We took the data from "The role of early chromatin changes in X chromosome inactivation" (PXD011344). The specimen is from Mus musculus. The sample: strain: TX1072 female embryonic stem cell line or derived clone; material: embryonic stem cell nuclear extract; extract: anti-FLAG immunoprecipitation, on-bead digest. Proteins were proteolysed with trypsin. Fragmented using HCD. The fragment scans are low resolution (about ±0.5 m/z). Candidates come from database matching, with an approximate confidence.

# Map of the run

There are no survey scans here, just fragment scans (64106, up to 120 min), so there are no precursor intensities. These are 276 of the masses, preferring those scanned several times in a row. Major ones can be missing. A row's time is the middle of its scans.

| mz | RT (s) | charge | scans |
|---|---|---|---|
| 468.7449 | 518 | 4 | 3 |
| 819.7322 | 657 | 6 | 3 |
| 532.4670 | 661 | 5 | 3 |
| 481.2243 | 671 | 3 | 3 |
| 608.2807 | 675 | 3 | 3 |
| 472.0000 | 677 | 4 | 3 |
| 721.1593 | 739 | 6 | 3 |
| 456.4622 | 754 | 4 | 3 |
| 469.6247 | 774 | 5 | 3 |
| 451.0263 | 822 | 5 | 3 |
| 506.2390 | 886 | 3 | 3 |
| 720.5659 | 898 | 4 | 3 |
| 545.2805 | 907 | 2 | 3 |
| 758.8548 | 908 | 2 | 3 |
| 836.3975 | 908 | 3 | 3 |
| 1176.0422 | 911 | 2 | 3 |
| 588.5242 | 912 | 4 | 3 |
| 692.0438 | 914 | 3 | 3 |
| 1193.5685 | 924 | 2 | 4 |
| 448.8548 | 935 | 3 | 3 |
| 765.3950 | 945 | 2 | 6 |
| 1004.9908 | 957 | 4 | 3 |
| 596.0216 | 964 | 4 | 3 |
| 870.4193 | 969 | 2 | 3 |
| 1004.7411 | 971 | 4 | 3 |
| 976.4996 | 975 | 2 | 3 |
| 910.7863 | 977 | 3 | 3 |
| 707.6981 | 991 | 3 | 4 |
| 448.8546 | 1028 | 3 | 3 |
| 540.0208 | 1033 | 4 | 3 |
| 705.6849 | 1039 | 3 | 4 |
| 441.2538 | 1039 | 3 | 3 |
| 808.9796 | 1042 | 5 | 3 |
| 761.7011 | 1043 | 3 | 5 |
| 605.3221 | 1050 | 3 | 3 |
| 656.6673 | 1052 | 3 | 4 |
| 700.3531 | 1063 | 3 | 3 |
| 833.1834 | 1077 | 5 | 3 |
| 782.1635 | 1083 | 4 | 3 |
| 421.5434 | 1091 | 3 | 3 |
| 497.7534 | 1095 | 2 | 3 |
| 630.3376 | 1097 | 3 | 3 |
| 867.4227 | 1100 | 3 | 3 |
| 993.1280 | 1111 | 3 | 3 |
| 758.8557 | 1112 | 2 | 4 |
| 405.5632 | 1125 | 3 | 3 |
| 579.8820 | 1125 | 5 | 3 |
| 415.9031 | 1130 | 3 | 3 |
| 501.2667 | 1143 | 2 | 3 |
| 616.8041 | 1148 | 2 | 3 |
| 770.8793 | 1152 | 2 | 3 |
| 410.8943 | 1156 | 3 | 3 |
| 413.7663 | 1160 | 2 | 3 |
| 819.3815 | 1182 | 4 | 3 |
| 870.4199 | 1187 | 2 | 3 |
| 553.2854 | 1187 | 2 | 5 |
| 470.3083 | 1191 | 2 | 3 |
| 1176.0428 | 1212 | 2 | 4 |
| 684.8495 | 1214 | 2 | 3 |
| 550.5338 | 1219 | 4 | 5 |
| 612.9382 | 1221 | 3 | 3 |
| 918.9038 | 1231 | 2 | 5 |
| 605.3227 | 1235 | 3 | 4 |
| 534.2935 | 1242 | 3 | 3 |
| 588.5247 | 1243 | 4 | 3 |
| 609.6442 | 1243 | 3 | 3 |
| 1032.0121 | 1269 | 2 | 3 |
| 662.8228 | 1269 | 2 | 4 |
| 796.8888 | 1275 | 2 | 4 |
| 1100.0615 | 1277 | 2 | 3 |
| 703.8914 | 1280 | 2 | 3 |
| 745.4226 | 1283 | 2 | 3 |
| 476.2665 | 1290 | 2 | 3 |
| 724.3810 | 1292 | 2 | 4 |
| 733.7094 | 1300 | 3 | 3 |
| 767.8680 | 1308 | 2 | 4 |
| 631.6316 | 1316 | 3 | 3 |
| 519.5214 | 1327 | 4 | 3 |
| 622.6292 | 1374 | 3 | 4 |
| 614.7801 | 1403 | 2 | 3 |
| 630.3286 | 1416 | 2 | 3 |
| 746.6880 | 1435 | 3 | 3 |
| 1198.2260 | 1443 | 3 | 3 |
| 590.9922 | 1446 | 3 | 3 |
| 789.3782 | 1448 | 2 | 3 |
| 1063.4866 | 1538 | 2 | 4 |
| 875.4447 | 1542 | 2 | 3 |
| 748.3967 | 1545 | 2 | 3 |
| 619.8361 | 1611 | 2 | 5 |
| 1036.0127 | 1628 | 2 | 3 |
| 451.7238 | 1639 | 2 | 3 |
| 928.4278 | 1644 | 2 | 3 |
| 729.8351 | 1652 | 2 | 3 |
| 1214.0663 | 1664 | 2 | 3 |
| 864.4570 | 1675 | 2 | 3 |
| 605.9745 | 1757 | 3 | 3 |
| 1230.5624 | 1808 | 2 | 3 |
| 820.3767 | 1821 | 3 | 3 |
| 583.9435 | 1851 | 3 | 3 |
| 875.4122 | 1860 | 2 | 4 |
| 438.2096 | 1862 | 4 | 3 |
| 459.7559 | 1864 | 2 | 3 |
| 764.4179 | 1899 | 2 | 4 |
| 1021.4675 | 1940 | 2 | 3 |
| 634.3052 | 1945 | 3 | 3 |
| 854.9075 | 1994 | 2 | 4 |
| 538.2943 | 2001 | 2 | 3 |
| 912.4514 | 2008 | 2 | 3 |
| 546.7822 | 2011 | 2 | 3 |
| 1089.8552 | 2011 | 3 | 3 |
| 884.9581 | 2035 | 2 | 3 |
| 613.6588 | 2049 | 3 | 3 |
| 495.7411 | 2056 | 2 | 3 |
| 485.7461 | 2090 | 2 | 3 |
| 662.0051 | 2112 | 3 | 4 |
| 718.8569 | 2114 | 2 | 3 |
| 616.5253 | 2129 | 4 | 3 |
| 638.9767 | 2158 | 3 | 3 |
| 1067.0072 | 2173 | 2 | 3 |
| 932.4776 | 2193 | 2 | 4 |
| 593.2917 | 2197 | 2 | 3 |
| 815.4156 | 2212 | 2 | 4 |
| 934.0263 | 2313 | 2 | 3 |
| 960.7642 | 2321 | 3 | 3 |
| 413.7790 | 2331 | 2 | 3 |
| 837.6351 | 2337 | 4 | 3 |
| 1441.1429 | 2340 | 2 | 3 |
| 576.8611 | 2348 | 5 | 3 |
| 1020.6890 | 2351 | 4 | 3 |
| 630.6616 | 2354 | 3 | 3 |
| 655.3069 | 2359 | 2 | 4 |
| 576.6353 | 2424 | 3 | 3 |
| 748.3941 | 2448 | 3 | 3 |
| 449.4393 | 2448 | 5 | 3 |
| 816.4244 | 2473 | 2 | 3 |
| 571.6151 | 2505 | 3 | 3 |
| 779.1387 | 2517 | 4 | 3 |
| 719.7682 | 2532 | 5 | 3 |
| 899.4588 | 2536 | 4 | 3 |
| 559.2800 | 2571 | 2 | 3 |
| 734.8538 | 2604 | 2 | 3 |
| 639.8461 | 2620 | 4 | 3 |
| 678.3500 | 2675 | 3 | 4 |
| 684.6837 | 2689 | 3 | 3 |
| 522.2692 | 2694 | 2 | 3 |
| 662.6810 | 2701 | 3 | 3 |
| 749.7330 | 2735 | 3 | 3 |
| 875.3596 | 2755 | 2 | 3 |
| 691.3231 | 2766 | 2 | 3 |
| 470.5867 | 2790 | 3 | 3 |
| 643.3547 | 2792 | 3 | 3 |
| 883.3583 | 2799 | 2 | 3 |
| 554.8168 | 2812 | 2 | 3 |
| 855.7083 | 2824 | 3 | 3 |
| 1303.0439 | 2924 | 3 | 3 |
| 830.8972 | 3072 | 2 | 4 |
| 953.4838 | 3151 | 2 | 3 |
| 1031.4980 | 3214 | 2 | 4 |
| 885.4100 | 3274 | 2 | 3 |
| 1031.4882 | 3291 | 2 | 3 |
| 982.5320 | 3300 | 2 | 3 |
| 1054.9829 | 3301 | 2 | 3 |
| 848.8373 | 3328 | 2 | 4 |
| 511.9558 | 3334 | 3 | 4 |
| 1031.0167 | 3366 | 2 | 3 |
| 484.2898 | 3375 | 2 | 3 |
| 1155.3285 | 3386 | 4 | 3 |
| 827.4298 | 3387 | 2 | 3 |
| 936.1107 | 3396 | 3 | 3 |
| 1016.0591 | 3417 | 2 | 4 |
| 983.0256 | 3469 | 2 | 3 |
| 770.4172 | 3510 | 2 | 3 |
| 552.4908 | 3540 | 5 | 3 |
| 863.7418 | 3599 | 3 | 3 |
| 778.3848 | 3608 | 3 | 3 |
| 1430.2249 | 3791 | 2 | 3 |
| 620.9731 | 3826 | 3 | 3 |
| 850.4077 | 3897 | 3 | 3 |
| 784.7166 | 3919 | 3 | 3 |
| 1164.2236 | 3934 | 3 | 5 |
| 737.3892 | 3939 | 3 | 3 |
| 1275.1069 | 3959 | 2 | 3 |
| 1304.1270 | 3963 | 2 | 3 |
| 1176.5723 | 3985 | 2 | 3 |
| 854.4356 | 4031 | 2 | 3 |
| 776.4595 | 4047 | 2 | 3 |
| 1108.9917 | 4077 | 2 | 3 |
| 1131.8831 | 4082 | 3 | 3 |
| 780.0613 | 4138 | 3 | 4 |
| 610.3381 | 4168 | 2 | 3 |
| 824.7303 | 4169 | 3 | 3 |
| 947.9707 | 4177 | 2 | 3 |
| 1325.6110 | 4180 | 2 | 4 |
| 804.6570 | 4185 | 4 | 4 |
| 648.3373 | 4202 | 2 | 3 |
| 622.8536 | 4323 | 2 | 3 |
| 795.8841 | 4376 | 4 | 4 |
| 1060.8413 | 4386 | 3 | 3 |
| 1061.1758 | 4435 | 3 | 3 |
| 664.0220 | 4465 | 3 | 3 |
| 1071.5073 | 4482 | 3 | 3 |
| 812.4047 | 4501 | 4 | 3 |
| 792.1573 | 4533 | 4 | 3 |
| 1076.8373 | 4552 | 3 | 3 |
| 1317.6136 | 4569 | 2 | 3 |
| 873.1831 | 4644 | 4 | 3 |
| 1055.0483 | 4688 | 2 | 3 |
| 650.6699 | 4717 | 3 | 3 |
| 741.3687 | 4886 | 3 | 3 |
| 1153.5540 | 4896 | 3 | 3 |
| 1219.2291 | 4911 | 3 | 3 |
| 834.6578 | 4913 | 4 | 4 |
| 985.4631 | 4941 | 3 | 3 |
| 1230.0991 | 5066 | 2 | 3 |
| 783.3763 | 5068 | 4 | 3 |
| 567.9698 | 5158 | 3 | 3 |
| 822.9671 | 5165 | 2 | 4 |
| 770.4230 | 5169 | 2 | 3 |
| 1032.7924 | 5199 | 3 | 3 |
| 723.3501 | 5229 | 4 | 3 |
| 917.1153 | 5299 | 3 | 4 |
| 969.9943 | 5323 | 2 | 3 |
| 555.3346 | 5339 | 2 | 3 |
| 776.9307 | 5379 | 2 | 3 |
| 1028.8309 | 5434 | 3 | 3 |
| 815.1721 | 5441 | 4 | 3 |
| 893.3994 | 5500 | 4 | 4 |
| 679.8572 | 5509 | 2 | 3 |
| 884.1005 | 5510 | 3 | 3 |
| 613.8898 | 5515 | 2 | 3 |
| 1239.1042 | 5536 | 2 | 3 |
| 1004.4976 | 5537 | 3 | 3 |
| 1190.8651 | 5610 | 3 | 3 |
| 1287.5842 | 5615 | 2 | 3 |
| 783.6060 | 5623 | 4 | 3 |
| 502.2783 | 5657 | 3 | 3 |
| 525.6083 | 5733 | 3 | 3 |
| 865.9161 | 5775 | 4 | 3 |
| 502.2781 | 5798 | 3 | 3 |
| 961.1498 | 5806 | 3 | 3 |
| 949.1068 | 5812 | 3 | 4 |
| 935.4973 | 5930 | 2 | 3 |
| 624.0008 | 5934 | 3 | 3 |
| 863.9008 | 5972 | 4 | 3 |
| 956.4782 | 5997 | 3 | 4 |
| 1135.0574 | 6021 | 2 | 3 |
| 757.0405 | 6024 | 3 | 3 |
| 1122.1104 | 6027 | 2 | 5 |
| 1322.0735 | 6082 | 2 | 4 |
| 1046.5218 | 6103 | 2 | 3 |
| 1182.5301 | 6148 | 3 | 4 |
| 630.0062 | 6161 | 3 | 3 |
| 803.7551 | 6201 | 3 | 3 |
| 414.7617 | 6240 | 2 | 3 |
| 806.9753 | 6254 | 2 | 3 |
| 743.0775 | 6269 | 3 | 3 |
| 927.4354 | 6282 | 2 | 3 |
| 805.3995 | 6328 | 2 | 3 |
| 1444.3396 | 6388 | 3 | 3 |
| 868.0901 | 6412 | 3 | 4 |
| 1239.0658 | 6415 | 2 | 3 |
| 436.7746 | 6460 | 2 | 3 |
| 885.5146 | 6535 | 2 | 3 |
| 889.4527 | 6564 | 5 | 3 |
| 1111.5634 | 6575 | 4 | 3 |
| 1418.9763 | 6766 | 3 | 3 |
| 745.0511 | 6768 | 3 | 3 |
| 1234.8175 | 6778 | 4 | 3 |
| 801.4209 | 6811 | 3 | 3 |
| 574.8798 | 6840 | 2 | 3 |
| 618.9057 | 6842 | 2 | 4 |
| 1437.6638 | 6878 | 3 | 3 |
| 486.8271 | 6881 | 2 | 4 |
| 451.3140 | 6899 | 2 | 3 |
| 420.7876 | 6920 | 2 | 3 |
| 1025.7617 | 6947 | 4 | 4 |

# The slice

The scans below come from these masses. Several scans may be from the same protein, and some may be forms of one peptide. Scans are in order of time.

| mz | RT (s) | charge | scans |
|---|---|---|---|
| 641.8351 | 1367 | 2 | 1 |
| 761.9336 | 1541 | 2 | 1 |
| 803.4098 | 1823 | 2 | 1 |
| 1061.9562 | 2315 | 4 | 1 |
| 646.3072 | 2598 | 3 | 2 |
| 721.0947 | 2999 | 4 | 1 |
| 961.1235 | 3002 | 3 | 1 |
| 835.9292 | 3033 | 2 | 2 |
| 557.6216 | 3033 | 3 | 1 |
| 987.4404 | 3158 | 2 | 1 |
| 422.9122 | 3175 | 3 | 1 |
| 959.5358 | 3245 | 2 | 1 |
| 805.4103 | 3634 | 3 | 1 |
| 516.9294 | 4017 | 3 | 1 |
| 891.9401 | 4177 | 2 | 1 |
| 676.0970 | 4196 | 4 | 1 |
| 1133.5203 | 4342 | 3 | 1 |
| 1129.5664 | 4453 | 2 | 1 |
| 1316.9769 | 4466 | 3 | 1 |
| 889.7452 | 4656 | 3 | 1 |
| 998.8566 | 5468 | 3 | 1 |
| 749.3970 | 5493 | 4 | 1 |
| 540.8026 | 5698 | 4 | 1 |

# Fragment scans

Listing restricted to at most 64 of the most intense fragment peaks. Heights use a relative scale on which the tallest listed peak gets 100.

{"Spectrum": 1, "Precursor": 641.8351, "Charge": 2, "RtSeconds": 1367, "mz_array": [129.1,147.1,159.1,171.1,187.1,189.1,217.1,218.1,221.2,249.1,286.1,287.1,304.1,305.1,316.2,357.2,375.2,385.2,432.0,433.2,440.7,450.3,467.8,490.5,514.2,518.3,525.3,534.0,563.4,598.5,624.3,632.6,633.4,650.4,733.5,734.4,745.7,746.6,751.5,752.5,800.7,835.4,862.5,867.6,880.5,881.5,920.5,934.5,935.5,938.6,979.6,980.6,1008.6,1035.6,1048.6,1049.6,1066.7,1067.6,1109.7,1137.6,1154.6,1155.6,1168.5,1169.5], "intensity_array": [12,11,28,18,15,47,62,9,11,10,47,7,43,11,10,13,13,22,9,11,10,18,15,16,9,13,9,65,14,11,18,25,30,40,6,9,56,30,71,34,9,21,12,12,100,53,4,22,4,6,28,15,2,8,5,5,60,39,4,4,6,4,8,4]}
Candidates, best first:
#1 SESVETSLFRK | 0.99
Source protein: Signal-induced proliferation-associated 1-like protein 2 (Sipa1l2, Q80TE4)
Fragment annotation: [(147.1, "y1+"), (450.3, "y3+"), (563.4, "y4+"), (650.4, "y5+"), (751.5, "y6+"), (880.5, "y7+"), (979.6, "y8+"), (490.5, "y8++"), (1066.7, "y9+"), (534.0, "y9++"), (598.5, "y10++"), (217.1, "b2+"), (304.1, "b3+"), (129.1, "y1-H2O+"), (433.2, "y3-NH3+"), (733.5, "y6-H2O+"), (734.4, "y6-NH3+"), (862.5, "y7-H2O+"), (1048.6, "y9-H2O+"), (1049.6, "y9-NH3+"), (286.1, "b3-H2O+"), (385.2, "b4-H2O+"), (514.2, "b5-H2O+"), (189.1, "a2+"), (375.2, "a4+"), (752.5, "y6+ isotope"), (881.5, "y7+ isotope"), (1067.6, "y9+ isotope")]

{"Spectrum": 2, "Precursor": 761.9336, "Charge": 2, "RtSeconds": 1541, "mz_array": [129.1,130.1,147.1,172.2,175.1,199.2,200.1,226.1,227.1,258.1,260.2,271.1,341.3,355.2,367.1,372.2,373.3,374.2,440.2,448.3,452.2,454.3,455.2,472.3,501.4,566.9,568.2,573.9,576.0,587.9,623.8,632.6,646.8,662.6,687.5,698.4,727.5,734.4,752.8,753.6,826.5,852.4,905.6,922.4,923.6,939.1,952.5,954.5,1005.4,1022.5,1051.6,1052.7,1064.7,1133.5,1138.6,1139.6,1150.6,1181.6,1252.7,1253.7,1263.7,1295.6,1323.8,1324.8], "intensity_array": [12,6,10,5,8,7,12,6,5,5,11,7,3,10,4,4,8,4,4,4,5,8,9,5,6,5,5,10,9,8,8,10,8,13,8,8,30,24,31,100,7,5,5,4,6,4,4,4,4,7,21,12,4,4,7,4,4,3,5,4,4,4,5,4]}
Candidates, best first:
#1 QAANSPKVPEQLLK | 0.99
Source protein: Signal-induced proliferation-associated 1-like protein 2 (Sipa1l2, Q80TE4)
Fragment annotation: [(147.1, "y1+"), (260.2, "y2+"), (373.3, "y3+"), (501.4, "y4+"), (727.5, "y6+"), (826.5, "y7+"), (1051.6, "y9+"), (1138.6, "y10+"), (1252.7, "y11+"), (1323.8, "y12+"), (662.6, "y12++"), (200.1, "b2+"), (271.1, "b3+"), (472.3, "b5+"), (1022.5, "b10+"), (1150.6, "b11+"), (576.0, "b11++"), (1263.7, "b12+"), (632.6, "b12++"), (129.1, "y1-H2O+"), (454.3, "b5-H2O+"), (455.2, "b5-NH3+"), (1133.5, "b11-NH3+"), (172.2, "a2+"), (752.8, "p-H2O++"), (1052.7, "y9+ isotope"), (1139.6, "y10+ isotope"), (1253.7, "y11+ isotope"), (1324.8, "y12+ isotope")]

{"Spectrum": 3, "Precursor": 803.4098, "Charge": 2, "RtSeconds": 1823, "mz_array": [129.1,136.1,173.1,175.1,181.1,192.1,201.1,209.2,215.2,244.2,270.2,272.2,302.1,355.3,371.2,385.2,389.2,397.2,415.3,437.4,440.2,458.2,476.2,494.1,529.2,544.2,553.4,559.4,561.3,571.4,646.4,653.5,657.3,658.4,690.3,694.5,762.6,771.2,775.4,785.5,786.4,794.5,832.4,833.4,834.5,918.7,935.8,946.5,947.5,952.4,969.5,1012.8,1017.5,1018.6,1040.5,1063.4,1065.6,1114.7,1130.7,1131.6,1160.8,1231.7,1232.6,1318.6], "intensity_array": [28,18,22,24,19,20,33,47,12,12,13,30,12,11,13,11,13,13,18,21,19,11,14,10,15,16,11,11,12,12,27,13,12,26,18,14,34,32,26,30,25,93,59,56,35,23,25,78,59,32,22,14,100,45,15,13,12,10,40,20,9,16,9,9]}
Candidates, best first:
#1 LSSSTLANGESSSLPR | 0.99
Source protein: Zinc finger protein 318 (Znf318, Q99PP2)
Fragment annotation: [(175.1, "y1+"), (272.2, "y2+"), (385.2, "y3+"), (559.4, "y5+"), (646.4, "y6+"), (775.4, "y7+"), (832.4, "y8+"), (946.5, "y9+"), (1017.5, "y10+"), (1130.7, "y11+"), (1231.7, "y12+"), (1318.6, "y13+"), (201.1, "b2+"), (476.2, "b5+"), (270.2, "b3-H2O+"), (458.2, "b5-H2O+"), (571.4, "b6-H2O+"), (173.1, "a2+"), (561.3, "a6+"), (794.5, "p-H2O++"), (947.5, "y9+ isotope"), (1018.6, "y10+ isotope"), (1131.6, "y11+ isotope"), (1232.6, "y12+ isotope")]

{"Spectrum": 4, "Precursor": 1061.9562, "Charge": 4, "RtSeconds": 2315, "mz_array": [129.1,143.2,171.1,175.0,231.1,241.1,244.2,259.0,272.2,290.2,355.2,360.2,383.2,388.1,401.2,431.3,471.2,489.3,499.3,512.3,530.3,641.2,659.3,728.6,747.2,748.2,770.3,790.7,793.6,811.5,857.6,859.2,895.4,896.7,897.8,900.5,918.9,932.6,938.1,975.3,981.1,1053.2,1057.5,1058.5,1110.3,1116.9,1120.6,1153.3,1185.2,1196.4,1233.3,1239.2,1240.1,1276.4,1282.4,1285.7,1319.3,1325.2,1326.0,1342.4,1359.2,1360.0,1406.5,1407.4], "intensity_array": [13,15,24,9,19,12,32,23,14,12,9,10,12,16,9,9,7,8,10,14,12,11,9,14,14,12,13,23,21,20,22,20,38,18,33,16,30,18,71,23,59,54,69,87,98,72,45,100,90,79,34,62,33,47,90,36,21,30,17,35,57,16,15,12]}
Candidates, best first:
#1 VATEEEEEEEEEGANSIEDSNSNHGNRNTWEGEIGQPK isolated at M+1 | 0.60
#2 VATEEEEEEEEEGAN[+0.9840]SIEDSNSNHGNRNTWEGEIGQPK | 0.15
#3 VATEEEEEEEEEGANSIEDSN[+0.9840]SNHGNRNTWEGEIGQPK | 0.05
#4 something else | 0.20
Source protein: Zinc finger protein 318 (Znf318, Q99PP2), if the peptide is right
Fragment annotation (first sequence): [(244.2, "y2+"), (728.6, "y7+"), (857.6, "y8+"), (793.6, "y14++"), (1120.6, "y20++"), (1185.2, "y21++"), (790.7, "y21+++"), (1342.4, "y24++"), (895.4, "y24+++"), (938.1, "y26+++"), (981.1, "y27+++"), (1153.3, "y31+++"), (1239.2, "y33+++"), (1325.2, "y35+++"), (171.1, "b2+"), (272.2, "b3+"), (401.2, "b4+"), (530.3, "b5+"), (659.3, "b6+"), (129.1, "y1-H2O+"), (355.2, "y3-NH3+"), (383.2, "b4-H2O+"), (512.3, "b5-H2O+"), (641.2, "b6-H2O+"), (770.3, "b7-H2O+"), (143.2, "a2+"), (918.9, "y25+++ or y16++"), (1406.5, "y26++ or b26-H2O++"), (1057.5, "p-H2O++++")]

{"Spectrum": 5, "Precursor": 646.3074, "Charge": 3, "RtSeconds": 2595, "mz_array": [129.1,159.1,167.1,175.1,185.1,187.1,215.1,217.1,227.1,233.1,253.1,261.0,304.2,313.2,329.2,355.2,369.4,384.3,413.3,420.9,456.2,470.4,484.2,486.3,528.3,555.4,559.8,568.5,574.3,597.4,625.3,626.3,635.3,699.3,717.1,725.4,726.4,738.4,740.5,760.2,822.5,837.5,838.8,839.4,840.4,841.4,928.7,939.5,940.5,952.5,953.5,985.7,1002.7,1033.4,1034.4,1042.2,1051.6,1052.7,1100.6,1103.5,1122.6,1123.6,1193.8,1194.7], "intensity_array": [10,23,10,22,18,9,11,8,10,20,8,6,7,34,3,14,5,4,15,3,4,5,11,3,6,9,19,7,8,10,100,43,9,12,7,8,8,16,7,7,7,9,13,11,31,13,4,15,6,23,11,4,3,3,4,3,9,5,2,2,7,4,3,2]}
Candidates, best first:
#1 EMPEQEAAVDVIPDHTR | 0.99
Source protein: Zinc finger protein 318 (Znf318, Q99PP2)
Fragment annotation: [(175.1, "y1+"), (413.3, "y3+"), (528.3, "y4+"), (625.3, "y5+"), (313.2, "y5++"), (738.4, "y6+"), (837.5, "y7+"), (952.5, "y8+"), (1051.6, "y9+"), (1122.6, "y10+"), (597.4, "y11++"), (838.8, "y15++"), (559.8, "y15+++"), (261.0, "b2+"), (1100.6, "b10+"), (717.1, "y13-H2O++"), (822.5, "b15-H2O++"), (233.1, "a2+"), (484.2, "b9-H2O++ or y13+++"), (626.3, "y5+ isotope"), (953.5, "y8+ isotope"), (1052.7, "y9+ isotope"), (1123.6, "y10+ isotope")]

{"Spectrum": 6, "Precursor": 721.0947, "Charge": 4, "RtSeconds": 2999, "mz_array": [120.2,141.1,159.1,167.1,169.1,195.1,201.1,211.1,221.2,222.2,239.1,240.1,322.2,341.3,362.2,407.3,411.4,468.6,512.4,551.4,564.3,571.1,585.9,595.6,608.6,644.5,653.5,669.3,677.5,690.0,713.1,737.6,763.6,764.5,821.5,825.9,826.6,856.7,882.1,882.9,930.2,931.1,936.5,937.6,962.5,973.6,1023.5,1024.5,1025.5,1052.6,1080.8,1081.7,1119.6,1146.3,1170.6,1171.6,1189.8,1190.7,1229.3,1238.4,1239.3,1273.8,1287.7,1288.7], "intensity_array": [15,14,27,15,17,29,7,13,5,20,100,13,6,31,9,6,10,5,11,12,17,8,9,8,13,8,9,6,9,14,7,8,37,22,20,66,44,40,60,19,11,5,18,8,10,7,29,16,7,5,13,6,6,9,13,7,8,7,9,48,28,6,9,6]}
Candidates, best first:
#1 THPAPSMGSLRNEFWFSDGSLSDKSK | 0.99
Source protein: Signal-induced proliferation-associated 1-like protein 2 (Sipa1l2, Q80TE4)
Fragment annotation: [(362.2, "y3+"), (564.3, "y5+"), (677.5, "y6+"), (764.5, "y7+"), (821.5, "y8+"), (411.4, "y8++"), (936.5, "y9+"), (1023.5, "y10+"), (512.4, "y10++"), (1170.6, "y11+"), (585.9, "y11++"), (1080.8, "y19++"), (1146.3, "y20++"), (1189.8, "y21++"), (1238.4, "y22++"), (825.9, "y22+++"), (1273.8, "y23++"), (882.1, "y24+++"), (239.1, "b2+"), (407.3, "b4+"), (690.0, "b13++"), (763.6, "b14++"), (856.7, "b15++"), (930.2, "b16++"), (973.6, "b17++"), (1229.3, "y22-H2O++"), (221.2, "b2-H2O+"), (211.1, "a2+"), (159.1, "Imm-W"), (937.6, "y9+ isotope"), (1024.5, "y10+ isotope"), (1171.6, "y11+ isotope")]

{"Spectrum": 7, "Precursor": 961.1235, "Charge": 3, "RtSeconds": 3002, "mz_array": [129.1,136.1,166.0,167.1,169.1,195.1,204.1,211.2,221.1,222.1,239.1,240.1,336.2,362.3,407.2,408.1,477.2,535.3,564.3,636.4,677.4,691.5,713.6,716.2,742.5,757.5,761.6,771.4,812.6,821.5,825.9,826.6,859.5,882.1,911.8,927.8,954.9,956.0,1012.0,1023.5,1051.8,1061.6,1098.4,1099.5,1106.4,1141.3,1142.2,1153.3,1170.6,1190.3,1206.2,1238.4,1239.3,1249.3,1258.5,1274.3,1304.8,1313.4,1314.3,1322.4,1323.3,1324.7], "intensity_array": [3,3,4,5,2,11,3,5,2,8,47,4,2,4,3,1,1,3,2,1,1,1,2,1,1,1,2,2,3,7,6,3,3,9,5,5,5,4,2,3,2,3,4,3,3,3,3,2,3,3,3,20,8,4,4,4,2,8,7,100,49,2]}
Same neutral mass as scan 6, in a different charge state and at about the same time. The peaks in common include scan 6's y3+, y5+, y6+, y8+, y10+, y11+, y22++ and y24+++.
Candidates, best first:
#1 THPAPSMGSLRNEFWFSDGSLSDKSK | 0.99
Source protein: Signal-induced proliferation-associated 1-like protein 2 (Sipa1l2, Q80TE4)
Fragment annotation: [(362.3, "y3+"), (564.3, "y5+"), (677.4, "y6+"), (821.5, "y8+"), (1023.5, "y10+"), (1170.6, "y11+"), (1238.4, "y22++"), (1322.4, "y24++"), (882.1, "y24+++"), (239.1, "b2+"), (336.2, "b3+"), (407.2, "b4+"), (204.1, "b4++"), (129.1, "y1-H2O+"), (221.1, "b2-H2O+"), (222.1, "b2-NH3+"), (195.1, "b4-H2O++"), (211.2, "a2+"), (1313.4, "y24-H2O++ or y24-NH3++"), (408.1, "b4+ isotope")]

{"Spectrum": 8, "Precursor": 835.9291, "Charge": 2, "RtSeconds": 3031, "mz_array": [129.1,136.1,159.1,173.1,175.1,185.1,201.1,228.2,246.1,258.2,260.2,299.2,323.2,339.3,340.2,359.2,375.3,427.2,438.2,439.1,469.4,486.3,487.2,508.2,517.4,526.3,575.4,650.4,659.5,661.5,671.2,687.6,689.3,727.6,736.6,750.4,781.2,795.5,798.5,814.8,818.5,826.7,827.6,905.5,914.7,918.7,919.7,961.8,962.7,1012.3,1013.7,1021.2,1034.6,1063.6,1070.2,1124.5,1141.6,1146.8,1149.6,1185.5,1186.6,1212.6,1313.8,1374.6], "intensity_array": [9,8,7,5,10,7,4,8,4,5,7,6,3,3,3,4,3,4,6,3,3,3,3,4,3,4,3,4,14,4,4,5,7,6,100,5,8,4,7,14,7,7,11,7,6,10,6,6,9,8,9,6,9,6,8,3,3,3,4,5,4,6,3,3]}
Candidates, best first:
#1 SRDSTYSFLQPLTR | 0.90
Source protein: Zinc finger protein 318 (Znf318, Q99PP2)
Fragment annotation: [(175.1, "y1+"), (486.3, "y4+"), (727.6, "y6+"), (1124.5, "y9+"), (359.2, "b3+"), (1185.5, "b10+"), (258.2, "y2-H2O+"), (469.4, "y4-NH3+"), (136.1, "Imm-Y"), (1186.6, "b10+ isotope")]

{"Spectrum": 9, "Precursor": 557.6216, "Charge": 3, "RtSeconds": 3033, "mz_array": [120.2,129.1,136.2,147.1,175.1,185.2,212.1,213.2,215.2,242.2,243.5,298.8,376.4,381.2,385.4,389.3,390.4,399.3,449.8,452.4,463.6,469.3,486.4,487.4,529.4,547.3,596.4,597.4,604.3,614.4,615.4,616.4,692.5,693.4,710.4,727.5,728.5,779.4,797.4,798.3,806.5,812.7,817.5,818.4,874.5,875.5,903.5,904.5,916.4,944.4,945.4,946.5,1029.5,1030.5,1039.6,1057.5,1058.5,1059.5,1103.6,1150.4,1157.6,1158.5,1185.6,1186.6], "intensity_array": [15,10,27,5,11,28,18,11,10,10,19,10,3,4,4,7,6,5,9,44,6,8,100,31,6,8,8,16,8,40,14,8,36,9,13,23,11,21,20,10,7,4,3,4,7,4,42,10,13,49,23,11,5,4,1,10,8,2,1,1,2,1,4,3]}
Same neutral mass as scan 8, at another charge and at about the same time. Shared peaks include scan 8's b10+, y1+, y4+ and y6+.
Candidates, best first:
#1 SRDSTYSFLQPLTR | 0.99
Source protein: Zinc finger protein 318 (Znf318, Q99PP2)
Fragment annotation: [(175.1, "y1+"), (389.3, "y3+"), (486.4, "y4+"), (614.4, "y5+"), (727.5, "y6+"), (874.5, "y7+"), (547.3, "b5+"), (797.4, "b7+"), (399.3, "b7++"), (944.4, "b8+"), (1057.5, "b9+"), (1185.6, "b10+"), (469.3, "y4-NH3+"), (596.4, "y5-H2O+"), (597.4, "y5-NH3+"), (779.4, "b7-H2O+"), (1039.6, "b9-H2O+"), (710.4, "b6+ or y6-NH3+"), (120.2, "Imm-F"), (136.2, "Imm-Y"), (487.4, "y4+ isotope"), (615.4, "y5+ isotope"), (728.5, "y6+ isotope"), (798.3, "b7+ isotope"), (875.5, "y7+ isotope"), (945.4, "b8+ isotope"), (1058.5, "b9+ isotope"), (1186.6, "b10+ isotope")]

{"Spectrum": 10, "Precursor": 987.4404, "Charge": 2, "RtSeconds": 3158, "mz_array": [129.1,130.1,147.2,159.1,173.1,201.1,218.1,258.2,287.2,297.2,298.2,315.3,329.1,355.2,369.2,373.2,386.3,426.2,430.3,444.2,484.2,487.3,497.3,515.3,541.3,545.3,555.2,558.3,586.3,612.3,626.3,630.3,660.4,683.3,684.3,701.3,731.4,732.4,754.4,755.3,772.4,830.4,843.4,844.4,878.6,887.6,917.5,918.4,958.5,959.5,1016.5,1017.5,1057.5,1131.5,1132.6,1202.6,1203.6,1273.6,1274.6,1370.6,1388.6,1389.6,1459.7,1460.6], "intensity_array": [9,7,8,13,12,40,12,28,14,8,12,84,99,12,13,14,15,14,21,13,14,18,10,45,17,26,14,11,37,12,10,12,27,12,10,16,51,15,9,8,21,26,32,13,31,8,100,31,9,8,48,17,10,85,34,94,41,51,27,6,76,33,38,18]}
Candidates, best first:
#1 AEQWADAADVSVADDDPAK | 0.99
Source protein: Signal-induced proliferation-associated 1-like protein 2 (Sipa1l2, Q80TE4)
Fragment annotation: [(147.2, "y1+"), (218.1, "y2+"), (315.3, "y3+"), (430.3, "y4+"), (545.3, "y5+"), (660.4, "y6+"), (731.4, "y7+"), (830.4, "y8+"), (917.5, "y9+"), (1016.5, "y10+"), (1131.5, "y11+"), (1202.6, "y12+"), (1273.6, "y13+"), (1388.6, "y14+"), (1459.7, "y15+"), (887.6, "y17++"), (201.1, "b2+"), (329.1, "b3+"), (515.3, "b4+"), (586.3, "b5+"), (701.3, "b6+"), (772.4, "b7+"), (843.4, "b8+"), (958.5, "b9+"), (1057.5, "b10+"), (129.1, "y1-H2O+"), (297.2, "y3-H2O+"), (298.2, "y3-NH3+"), (1370.6, "y14-H2O+"), (497.3, "b4-H2O+"), (683.3, "b6-H2O+"), (754.4, "b7-H2O+"), (173.1, "a2+"), (487.3, "a4+"), (558.3, "a5+"), (159.1, "Imm-W"), (732.4, "y7+ isotope"), (844.4, "b8+ isotope"), (918.4, "y9+ isotope"), (1017.5, "y10+ isotope"), (1132.6, "y11+ isotope"), (1203.6, "y12+ isotope"), (1274.6, "y13+ isotope"), (1389.6, "y14+ isotope"), (1460.6, "y15+ isotope")]

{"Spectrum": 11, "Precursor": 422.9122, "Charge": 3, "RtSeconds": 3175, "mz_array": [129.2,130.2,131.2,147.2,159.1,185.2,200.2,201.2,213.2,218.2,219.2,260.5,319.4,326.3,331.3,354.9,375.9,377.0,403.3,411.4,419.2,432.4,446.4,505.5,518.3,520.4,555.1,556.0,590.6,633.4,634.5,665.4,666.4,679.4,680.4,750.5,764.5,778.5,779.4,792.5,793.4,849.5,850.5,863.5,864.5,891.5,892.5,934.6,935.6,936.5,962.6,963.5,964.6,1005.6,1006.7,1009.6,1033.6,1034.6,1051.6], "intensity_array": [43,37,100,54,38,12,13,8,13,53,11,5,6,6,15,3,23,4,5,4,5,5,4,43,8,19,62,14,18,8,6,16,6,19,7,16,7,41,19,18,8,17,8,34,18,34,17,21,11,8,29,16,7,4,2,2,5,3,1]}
Candidates, best first:
#1 SAVFRDFLLAK | 0.99
Source protein: Signal-induced proliferation-associated 1-like protein 2 (Sipa1l2, Q80TE4)
Fragment annotation: [(147.2, "y1+"), (218.2, "y2+"), (331.3, "y3+"), (1009.6, "y8+"), (505.5, "y8++"), (555.1, "y9++"), (590.6, "y10++"), (159.1, "b2+"), (129.2, "y1-H2O+"), (200.2, "y2-H2O+"), (403.3, "b7-H2O++"), (131.2, "a2+")]

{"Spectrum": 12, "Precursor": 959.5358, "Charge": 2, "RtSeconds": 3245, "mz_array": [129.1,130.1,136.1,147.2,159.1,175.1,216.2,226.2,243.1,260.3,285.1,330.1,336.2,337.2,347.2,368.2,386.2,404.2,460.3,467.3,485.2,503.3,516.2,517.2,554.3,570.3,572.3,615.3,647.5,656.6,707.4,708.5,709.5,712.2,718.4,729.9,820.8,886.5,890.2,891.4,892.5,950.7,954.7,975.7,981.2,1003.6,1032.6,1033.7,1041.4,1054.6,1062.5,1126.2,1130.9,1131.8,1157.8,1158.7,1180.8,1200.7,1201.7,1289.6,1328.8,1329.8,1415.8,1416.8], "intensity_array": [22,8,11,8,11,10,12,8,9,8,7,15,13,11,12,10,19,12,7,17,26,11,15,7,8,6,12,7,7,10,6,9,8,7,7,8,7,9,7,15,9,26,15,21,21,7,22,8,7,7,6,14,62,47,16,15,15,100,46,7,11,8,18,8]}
Candidates, best first:
#1 SGSATVSKPAPLNTFLSIK | 0.99
Source protein: Zinc finger protein 318 (Znf318, Q99PP2)
Fragment annotation: [(147.2, "y1+"), (260.3, "y2+"), (347.2, "y3+"), (460.3, "y4+"), (708.5, "y6+"), (1032.6, "y9+"), (1200.7, "y11+"), (1328.8, "y12+"), (1415.8, "y13+"), (404.2, "b5+"), (503.3, "b6+"), (718.4, "b8+"), (886.5, "b10+"), (729.9, "b15++"), (129.1, "y1-H2O+"), (285.1, "b4-H2O+"), (386.2, "b5-H2O+"), (485.2, "b6-H2O+"), (572.3, "b7-H2O+"), (950.7, "p-H2O++"), (1033.7, "y9+ isotope"), (1201.7, "y11+ isotope"), (1329.8, "y12+ isotope"), (1416.8, "y13+ isotope")]

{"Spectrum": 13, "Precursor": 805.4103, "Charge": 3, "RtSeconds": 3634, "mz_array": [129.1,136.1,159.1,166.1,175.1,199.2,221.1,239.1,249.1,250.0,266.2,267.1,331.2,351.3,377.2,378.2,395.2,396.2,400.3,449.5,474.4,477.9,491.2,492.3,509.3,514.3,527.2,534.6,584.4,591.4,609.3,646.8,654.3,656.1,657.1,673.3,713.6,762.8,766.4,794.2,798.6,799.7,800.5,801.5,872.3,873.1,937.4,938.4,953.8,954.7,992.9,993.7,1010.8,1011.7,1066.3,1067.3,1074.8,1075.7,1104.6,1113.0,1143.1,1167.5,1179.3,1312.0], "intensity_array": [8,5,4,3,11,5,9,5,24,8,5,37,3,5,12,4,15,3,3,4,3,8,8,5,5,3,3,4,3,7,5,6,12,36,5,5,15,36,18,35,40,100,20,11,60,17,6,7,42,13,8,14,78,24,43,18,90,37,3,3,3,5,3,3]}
Candidates, best first:
#1 EHQNYFGIDENLGPVAVSIRR | 0.99
Source protein: Signal-induced proliferation-associated 1-like protein 2 (Sipa1l2, Q80TE4)
Fragment annotation: [(175.1, "y1+"), (331.2, "y2+"), (166.1, "y2++"), (266.2, "y4++"), (351.3, "y6++"), (800.5, "y7+"), (449.5, "y8++"), (477.9, "y9++"), (534.6, "y10++"), (591.4, "y11++"), (656.1, "y12++"), (713.6, "y13++"), (798.6, "y15++"), (872.3, "y16++"), (953.8, "y17++"), (1010.8, "y18++"), (1074.8, "y19++"), (1143.1, "y20++"), (762.8, "y20+++"), (267.1, "b2+"), (395.2, "b3+"), (509.3, "b4+"), (1104.6, "b9+"), (514.3, "y4-NH3+"), (249.1, "b2-H2O+"), (377.2, "b3-H2O+"), (491.2, "b4-H2O+"), (654.3, "b5-H2O+"), (239.1, "a2+"), (799.7, "p-H2O+++"), (136.1, "Imm-Y"), (396.2, "b3+ isotope"), (801.5, "y7+ isotope")]

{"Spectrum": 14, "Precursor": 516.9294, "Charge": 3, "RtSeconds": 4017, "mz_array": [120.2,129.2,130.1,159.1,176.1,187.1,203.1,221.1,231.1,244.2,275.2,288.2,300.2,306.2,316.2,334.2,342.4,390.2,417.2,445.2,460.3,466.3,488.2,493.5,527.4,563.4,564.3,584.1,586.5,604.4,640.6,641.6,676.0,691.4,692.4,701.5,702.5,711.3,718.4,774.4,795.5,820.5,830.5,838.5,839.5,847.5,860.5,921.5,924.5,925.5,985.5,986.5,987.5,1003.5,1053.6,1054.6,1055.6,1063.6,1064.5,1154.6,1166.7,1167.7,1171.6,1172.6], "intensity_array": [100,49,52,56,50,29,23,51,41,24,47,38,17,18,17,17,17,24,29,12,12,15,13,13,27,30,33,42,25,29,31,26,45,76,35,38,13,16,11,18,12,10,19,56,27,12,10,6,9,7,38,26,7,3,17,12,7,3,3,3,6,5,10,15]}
Candidates, best first:
#1 FTEWFFSTIDKK | 0.99
Source protein: Signal-induced proliferation-associated 1-like protein 2 (Sipa1l2, Q80TE4)
Fragment annotation: [(275.2, "y2+"), (390.2, "y3+"), (604.4, "y5+"), (691.4, "y6+"), (838.5, "y7+"), (985.5, "y8+"), (493.5, "y8++"), (1171.6, "y9+"), (586.5, "y9++"), (701.5, "y11++"), (564.3, "b4+"), (711.3, "b5+"), (129.2, "y1-H2O+"), (130.1, "y1-NH3+"), (820.5, "y7-H2O+"), (1154.6, "y9-NH3+"), (221.1, "a2+"), (120.2, "Imm-F"), (159.1, "Imm-W"), (692.4, "y6+ isotope"), (839.5, "y7+ isotope"), (986.5, "y8+ isotope")]

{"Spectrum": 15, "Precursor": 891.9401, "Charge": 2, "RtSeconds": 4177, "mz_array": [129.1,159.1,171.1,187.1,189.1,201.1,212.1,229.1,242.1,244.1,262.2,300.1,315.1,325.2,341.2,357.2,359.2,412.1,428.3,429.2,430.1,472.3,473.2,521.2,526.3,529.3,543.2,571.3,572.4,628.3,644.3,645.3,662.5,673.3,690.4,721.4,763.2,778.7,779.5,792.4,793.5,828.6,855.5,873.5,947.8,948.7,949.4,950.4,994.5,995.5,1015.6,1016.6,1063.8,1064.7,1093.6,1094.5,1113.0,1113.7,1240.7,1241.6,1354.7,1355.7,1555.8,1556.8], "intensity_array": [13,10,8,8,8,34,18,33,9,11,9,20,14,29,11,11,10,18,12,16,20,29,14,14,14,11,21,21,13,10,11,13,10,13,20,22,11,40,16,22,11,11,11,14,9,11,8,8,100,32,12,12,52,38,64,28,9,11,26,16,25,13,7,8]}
Candidates, best first:
#1 DLAENFVTTATVDTSAK | 0.99
Source protein: Signal-induced proliferation-associated 1-like protein 2 (Sipa1l2, Q80TE4)
Fragment annotation: [(521.2, "y5+"), (721.4, "y7+"), (792.4, "y8+"), (994.5, "y10+"), (1093.6, "y11+"), (1240.7, "y12+"), (1354.7, "y13+"), (229.1, "b2+"), (300.1, "b3+"), (429.2, "b4+"), (543.2, "b5+"), (690.4, "b6+"), (129.1, "y1-H2O+"), (526.3, "b5-NH3+"), (673.3, "b6-NH3+"), (873.5, "b8-NH3+"), (201.1, "a2+"), (793.5, "y8+ isotope"), (995.5, "y10+ isotope"), (1094.5, "y11+ isotope"), (1241.6, "y12+ isotope"), (1355.7, "y13+ isotope")]

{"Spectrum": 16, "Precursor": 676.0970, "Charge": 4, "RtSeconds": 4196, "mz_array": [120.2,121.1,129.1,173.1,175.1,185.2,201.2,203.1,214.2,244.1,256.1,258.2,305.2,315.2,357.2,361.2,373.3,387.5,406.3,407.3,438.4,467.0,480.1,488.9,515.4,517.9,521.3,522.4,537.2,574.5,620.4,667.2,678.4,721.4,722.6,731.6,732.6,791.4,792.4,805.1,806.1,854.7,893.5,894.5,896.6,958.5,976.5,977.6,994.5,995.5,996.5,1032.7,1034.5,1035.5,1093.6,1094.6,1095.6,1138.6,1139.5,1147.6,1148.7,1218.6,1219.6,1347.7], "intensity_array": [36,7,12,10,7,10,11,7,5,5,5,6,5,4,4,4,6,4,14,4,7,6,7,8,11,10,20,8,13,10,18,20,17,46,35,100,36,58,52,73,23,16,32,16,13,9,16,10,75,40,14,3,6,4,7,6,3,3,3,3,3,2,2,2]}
Against scan 15, this peptide measures about 918.49 Da heavier. Shared peaks include scan 15's y5+, y7+, y10+ and y11+. Shifted by that mass: scan 15's b2+ to 1147.6 (b9+ here), b3+ to 1218.6 (b10+ here), b4+ to 1347.7 (b11+ here).
Candidates, best first:
#1 TRQEYLKDLAENFVTTATVDTSAK | 0.99
Source protein: Signal-induced proliferation-associated 1-like protein 2 (Sipa1l2, Q80TE4)
Fragment annotation: [(305.2, "y3+"), (406.3, "y4+"), (521.3, "y5+"), (620.4, "y6+"), (721.4, "y7+"), (361.2, "y7++"), (893.5, "y9+"), (994.5, "y10+"), (1093.6, "y11+"), (258.2, "b2+"), (515.4, "b4+"), (678.4, "b5+"), (791.4, "b6+"), (1034.5, "b8+"), (517.9, "b8++"), (1147.6, "b9+"), (574.5, "b9++"), (1218.6, "b10+"), (1347.7, "b11+"), (731.6, "b12++"), (805.1, "b13++"), (537.2, "b13+++"), (854.7, "b14++"), (1148.7, "b20++"), (129.1, "y1-H2O+"), (201.2, "y2-NH3+"), (976.5, "y10-H2O+"), (1032.7, "b18-H2O++"), (120.2, "Imm-F"), (407.3, "y4+ isotope"), (522.4, "y5+ isotope"), (894.5, "y9+ isotope"), (995.5, "y10+ isotope"), (1035.5, "b8+ isotope")]

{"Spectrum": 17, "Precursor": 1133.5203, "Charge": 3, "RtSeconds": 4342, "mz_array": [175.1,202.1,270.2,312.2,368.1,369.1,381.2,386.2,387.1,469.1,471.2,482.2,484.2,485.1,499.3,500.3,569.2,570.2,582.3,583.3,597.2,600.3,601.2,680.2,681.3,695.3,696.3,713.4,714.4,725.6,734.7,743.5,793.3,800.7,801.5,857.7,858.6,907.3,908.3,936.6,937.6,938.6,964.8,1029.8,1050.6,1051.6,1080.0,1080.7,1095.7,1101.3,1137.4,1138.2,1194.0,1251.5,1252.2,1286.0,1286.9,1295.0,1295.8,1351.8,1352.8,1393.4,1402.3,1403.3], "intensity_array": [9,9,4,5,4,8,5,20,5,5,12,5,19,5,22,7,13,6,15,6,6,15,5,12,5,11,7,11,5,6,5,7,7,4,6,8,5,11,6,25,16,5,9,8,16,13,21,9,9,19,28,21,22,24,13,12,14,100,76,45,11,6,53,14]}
Candidates, best first:
#1 SNS[+79.9663]DITISDIDTEDVLDQHAVNPNTGAALHR | 0.80
#2 S[+79.9663]NSDITISDIDTEDVLDQHAVNPNTGAALHR | 0.15
Same sequence; the site is what is uncertain.
Source protein: Signal-induced proliferation-associated 1-like protein 2 (Sipa1l2, Q80TE4)
Fragment annotation (first sequence): [(175.1, "y1+"), (312.2, "y2+"), (725.6, "y7+"), (936.6, "y9+"), (469.1, "y9++"), (1050.6, "y10+"), (743.5, "y14++"), (907.3, "y17++"), (964.8, "y18++"), (1080.0, "y20++"), (1137.4, "y21++"), (1194.0, "y22++"), (1251.5, "y23++"), (1295.0, "y24++"), (202.1, "b2+"), (369.1, "b3+"), (484.2, "b4+"), (597.2, "b5+"), (386.2, "b4-H3PO4+"), (499.3, "b5-H3PO4+"), (600.3, "b6-H3PO4+"), (680.2, "b6-H2O+"), (713.4, "b7-H3PO4+"), (793.3, "b7-H2O+"), (569.2, "a5+"), (1101.3, "p-H3PO4+++"), (387.1, "b4-H3PO4+ isotope"), (485.1, "b4+ isotope"), (500.3, "b5-H3PO4+ isotope"), (601.2, "b6-H3PO4+ isotope"), (714.4, "b7-H3PO4+ isotope"), (937.6, "y9+ isotope"), (1051.6, "y10+ isotope")]

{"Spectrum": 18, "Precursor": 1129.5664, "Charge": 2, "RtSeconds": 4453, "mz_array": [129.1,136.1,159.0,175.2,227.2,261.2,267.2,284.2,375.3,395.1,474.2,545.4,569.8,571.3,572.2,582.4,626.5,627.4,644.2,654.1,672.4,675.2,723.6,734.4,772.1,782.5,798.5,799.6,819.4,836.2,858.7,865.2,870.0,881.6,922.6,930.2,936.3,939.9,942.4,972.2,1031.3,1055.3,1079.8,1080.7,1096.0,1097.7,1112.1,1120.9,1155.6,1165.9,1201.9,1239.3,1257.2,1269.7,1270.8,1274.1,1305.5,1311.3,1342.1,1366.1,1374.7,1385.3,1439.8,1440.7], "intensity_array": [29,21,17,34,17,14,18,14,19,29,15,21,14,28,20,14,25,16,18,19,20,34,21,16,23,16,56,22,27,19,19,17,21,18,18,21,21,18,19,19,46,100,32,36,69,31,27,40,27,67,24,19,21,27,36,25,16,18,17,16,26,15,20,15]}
Compared with scan 13, this peptide measures about 156.09 Da lighter. Recurring here: scan 13's b2+, b3+ and y1+.
Candidates, best first:
#1 EHQNYFGIDENLGPVAVSIR | 0.99
Source protein: Signal-induced proliferation-associated 1-like protein 2 (Sipa1l2, Q80TE4)
Fragment annotation: [(175.2, "y1+"), (375.3, "y3+"), (474.2, "y4+"), (545.4, "y5+"), (798.5, "y8+"), (1269.7, "y12+"), (1439.8, "y14+"), (267.2, "b2+"), (395.1, "b3+"), (672.4, "b5+"), (819.4, "b6+"), (942.4, "b17++"), (644.2, "a5+"), (1120.9, "p-H2O++"), (136.1, "Imm-Y"), (799.6, "y8+ isotope"), (1440.7, "y14+ isotope")]

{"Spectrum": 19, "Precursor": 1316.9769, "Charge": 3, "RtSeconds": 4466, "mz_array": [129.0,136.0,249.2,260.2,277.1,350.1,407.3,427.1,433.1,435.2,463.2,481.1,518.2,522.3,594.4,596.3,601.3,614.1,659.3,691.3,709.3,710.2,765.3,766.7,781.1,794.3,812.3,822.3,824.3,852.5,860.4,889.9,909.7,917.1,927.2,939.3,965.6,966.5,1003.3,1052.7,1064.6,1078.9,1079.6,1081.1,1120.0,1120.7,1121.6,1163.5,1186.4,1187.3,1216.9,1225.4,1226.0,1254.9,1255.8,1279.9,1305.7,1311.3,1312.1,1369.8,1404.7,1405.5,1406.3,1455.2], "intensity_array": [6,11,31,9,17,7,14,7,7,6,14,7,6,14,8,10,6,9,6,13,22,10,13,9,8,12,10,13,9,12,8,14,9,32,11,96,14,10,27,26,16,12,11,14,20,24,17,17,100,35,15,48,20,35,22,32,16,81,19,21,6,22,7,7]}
Candidates, best first:
#1 IYGEMDIMSTATQHPAVVGDSVSETQHVLSKDDFLK | 0.99
Source protein: Signal-induced proliferation-associated 1-like protein 2 (Sipa1l2, Q80TE4)
Fragment annotation: [(260.2, "y2+"), (407.3, "y3+"), (522.3, "y4+"), (765.3, "y6+"), (852.5, "y7+"), (427.1, "y7++"), (965.6, "y8+"), (1064.6, "y9+"), (601.3, "y10++"), (917.1, "y16++"), (1003.3, "y18++"), (1052.7, "y19++"), (1186.4, "y22++"), (1254.9, "y23++"), (1404.7, "y26++"), (1455.2, "y27++"), (1081.1, "y30+++"), (1225.4, "y34+++"), (277.1, "b2+"), (463.2, "b4+"), (594.4, "b5+"), (709.3, "b6+"), (822.3, "b7+"), (129.0, "y1-H2O+"), (691.3, "b6-H2O+"), (249.2, "a2+"), (435.2, "a4+"), (794.3, "a7+"), (136.0, "Imm-Y"), (710.2, "b6+ isotope"), (966.5, "y8+ isotope")]

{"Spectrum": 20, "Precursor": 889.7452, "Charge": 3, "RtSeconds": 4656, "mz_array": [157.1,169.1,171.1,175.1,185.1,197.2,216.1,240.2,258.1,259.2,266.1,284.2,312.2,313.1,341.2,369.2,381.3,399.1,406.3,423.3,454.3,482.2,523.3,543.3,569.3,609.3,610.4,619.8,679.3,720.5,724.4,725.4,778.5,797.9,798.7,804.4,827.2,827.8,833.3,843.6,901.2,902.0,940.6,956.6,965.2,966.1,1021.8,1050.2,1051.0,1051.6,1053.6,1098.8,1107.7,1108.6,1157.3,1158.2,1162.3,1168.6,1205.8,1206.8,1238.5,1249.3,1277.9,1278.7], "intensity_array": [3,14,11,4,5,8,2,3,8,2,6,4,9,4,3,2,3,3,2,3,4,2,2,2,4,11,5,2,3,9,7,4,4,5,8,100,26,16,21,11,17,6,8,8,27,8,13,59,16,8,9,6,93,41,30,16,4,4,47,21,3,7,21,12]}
Candidates, best first:
#1 LGSPVDGLQDMDRDDLTDDSVFTR | 0.99
Source protein: Zinc finger protein 318 (Znf318, Q99PP2)
Fragment annotation: [(175.1, "y1+"), (423.3, "y3+"), (609.3, "y5+"), (724.4, "y6+"), (940.6, "y8+"), (1053.6, "y9+"), (1168.6, "y10+"), (720.5, "y12++"), (843.6, "y14++"), (901.2, "y15++"), (965.2, "y16++"), (1021.8, "y17++"), (1050.2, "y18++"), (1107.7, "y19++"), (1157.3, "y20++"), (1205.8, "y21++"), (804.4, "y21+++"), (1249.3, "y22++"), (833.3, "y22+++"), (1277.9, "y23++"), (171.1, "b2+"), (258.1, "b3+"), (454.3, "b5+"), (569.3, "b6+"), (157.1, "y1-H2O+"), (240.2, "b3-H2O+"), (610.4, "y5+ isotope"), (725.4, "y6+ isotope")]

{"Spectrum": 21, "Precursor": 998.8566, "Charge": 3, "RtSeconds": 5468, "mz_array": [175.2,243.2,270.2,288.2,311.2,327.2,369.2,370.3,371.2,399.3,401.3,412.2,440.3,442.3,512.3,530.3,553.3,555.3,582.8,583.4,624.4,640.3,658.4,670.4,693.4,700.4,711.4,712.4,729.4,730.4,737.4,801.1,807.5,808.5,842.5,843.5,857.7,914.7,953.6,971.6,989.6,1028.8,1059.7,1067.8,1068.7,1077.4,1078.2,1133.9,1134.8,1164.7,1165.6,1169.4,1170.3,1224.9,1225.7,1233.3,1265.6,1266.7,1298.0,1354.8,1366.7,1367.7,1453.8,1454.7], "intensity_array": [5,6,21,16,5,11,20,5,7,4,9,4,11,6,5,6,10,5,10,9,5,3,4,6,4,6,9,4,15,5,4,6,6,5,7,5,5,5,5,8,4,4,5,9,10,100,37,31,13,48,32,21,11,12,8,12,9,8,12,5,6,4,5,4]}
Candidates, best first:
#1 SSILEQALPNDILFSTTPPYHSTLPPR | 0.99
Source protein: Signal-induced proliferation-associated 1-like protein 2 (Sipa1l2, Q80TE4)
Fragment annotation: [(369.2, "y3+"), (583.4, "y5+"), (670.4, "y6+"), (807.5, "y7+"), (1067.8, "y9+"), (1164.7, "y10+"), (582.8, "y10++"), (1265.6, "y11+"), (1366.7, "y12+"), (1453.8, "y13+"), (801.1, "y14++"), (857.7, "y15++"), (971.6, "y17++"), (1028.8, "y18++"), (1077.4, "y19++"), (1133.9, "y20++"), (1169.4, "y21++"), (1233.3, "y22++"), (1298.0, "y23++"), (288.2, "b3+"), (401.3, "b4+"), (530.3, "b5+"), (658.4, "b6+"), (729.4, "b7+"), (842.5, "b8+"), (953.6, "y8-NH3+"), (270.2, "b3-H2O+"), (512.3, "b5-H2O+"), (640.3, "b6-H2O+"), (711.4, "b7-H2O+"), (370.3, "y3+ isotope"), (730.4, "b7+ isotope"), (1165.6, "y10+ isotope"), (1266.7, "y11+ isotope"), (1367.7, "y12+ isotope"), (1454.7, "y13+ isotope")]

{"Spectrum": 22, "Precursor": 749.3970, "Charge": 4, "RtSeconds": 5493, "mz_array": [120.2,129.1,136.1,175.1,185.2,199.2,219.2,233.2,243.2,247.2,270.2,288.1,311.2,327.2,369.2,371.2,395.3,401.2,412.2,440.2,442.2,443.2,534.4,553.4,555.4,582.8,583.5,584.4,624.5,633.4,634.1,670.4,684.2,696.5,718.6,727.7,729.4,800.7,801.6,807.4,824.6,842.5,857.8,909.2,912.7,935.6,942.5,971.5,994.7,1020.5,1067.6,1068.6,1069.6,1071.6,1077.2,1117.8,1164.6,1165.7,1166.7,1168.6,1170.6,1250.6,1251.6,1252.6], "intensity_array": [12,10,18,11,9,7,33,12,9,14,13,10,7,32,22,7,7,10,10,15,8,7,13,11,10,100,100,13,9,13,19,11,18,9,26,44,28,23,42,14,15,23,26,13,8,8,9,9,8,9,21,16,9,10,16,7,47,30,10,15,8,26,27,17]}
Same neutral mass as scan 21, at another charge and at about the same time. Recurring here: that scan's y6+, y7+, y9+, y10+, y10++, y15++, y17++ and y19++.
Candidates, best first:
#1 SSILEQALPNDILFSTTPPYHSTLPPR | 0.99
Source protein: Signal-induced proliferation-associated 1-like protein 2 (Sipa1l2, Q80TE4)
Fragment annotation: [(369.2, "y3+"), (185.2, "y3++"), (583.5, "y5+"), (670.4, "y6+"), (807.4, "y7+"), (1067.6, "y9+"), (1164.6, "y10+"), (582.8, "y10++"), (633.4, "y11++"), (727.7, "y13++"), (857.8, "y15++"), (971.5, "y17++"), (1077.2, "y19++"), (288.1, "b3+"), (401.2, "b4+"), (729.4, "b7+"), (842.5, "b8+"), (1168.6, "b11+"), (395.3, "y7-H2O++"), (270.2, "b3-H2O+"), (824.6, "b8-H2O+"), (175.1, "y1+ or b2+"), (534.4, "y9++ or y14+++"), (718.6, "y19+++ or y13-H2O++"), (120.2, "Imm-F"), (136.1, "Imm-Y"), (584.4, "y5+ isotope"), (1068.6, "y9+ isotope"), (1165.7, "y10+ isotope")]

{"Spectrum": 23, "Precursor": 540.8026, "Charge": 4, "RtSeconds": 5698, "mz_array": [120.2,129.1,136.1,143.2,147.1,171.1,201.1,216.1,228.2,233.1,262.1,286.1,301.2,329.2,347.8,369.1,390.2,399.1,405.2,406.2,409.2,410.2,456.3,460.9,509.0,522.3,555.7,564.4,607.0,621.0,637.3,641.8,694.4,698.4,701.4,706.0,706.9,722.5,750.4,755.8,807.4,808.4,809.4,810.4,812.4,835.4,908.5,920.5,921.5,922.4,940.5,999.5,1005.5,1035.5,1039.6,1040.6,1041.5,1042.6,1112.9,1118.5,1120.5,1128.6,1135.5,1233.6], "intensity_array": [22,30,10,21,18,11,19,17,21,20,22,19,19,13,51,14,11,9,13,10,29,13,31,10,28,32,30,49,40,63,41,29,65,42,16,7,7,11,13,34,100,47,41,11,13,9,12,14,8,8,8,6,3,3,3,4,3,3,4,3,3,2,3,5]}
Candidates, best first:
#1 KQSELDKVAQILGIDIFDK | 0.99
Source protein: Zinc finger protein 318 (Znf318, Q99PP2)
Fragment annotation: [(147.1, "y1+"), (262.1, "y2+"), (409.2, "y3+"), (522.3, "y4+"), (637.3, "y5+"), (750.4, "y6+"), (807.4, "y7+"), (920.5, "y8+"), (460.9, "y8++"), (701.4, "b6+"), (999.5, "b9+"), (564.4, "b10++"), (621.0, "b11++"), (706.0, "b13++"), (812.4, "b7-NH3+"), (129.1, "y1-H2O+ or b2++"), (808.4, "y7+ isotope"), (921.5, "y8+ isotope")]

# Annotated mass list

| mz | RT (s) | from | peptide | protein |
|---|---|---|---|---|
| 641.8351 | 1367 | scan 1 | SESVETSLFRK | Sipa1l2 |
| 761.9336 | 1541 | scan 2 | QAANSPKVPEQLLK | Sipa1l2 |
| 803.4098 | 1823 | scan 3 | LSSSTLANGESSSLPR | Znf318 |
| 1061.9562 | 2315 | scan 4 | VATEEEEEEEEEGANSIEDSNSNHGNRNTWEGEIGQPK isolated at M+1 (uncertain) | Znf318, if the peptide is right |
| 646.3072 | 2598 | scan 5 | EMPEQEAAVDVIPDHTR | Znf318 |
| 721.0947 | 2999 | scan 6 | THPAPSMGSLRNEFWFSDGSLSDKSK | Sipa1l2 |
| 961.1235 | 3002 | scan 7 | THPAPSMGSLRNEFWFSDGSLSDKSK | Sipa1l2 |
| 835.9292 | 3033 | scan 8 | SRDSTYSFLQPLTR | Znf318 |
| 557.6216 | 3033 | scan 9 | SRDSTYSFLQPLTR | Znf318 |
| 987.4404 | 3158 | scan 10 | AEQWADAADVSVADDDPAK | Sipa1l2 |
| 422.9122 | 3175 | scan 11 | SAVFRDFLLAK | Sipa1l2 |
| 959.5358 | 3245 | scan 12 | SGSATVSKPAPLNTFLSIK | Znf318 |
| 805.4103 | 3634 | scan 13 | EHQNYFGIDENLGPVAVSIRR | Sipa1l2 |
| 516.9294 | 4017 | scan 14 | FTEWFFSTIDKK | Sipa1l2 |
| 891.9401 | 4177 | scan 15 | DLAENFVTTATVDTSAK | Sipa1l2 |
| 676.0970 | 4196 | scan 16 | TRQEYLKDLAENFVTTATVDTSAK | Sipa1l2 |
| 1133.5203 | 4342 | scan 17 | SNS[+79.9663]DITISDIDTEDVLDQHAVNPNTGAALHR (site uncertain) | Sipa1l2 |
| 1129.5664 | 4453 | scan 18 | EHQNYFGIDENLGPVAVSIR | Sipa1l2 |
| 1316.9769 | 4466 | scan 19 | IYGEMDIMSTATQHPAVVGDSVSETQHVLSKDDFLK | Sipa1l2 |
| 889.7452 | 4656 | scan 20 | LGSPVDGLQDMDRDDLTDDSVFTR | Znf318 |
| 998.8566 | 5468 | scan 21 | SSILEQALPNDILFSTTPPYHSTLPPR | Sipa1l2 |
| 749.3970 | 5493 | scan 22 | SSILEQALPNDILFSTTPPYHSTLPPR | Sipa1l2 |
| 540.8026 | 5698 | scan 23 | KQSELDKVAQILGIDIFDK | Znf318 |

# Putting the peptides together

- Scans 1, 2, 6, 7, 10, 11, 13, 14, 15, 16, 17, 18, 19, 21 and 22: 13 peptides of Signal-induced proliferation-associated 1-like protein 2 (Sipa1l2, Q80TE4). These scans cover residues 161-191, 285-295, 496-516, 585-598, 774-784, 805-828, 1295-1313, 1420-1455, 1506-1558 and 1710-1721 of its 1722 residues.
- Scans 3, 5, 8, 9, 12, 20 and 23: 6 peptides of Zinc finger protein 318 (Znf318, Q99PP2). These scans cover residues 203-226, 992-1010, 1387-1405, 1618-1633, 1693-1706 and 2209-2225 of its 2237 residues. Scan 4 may belong here too.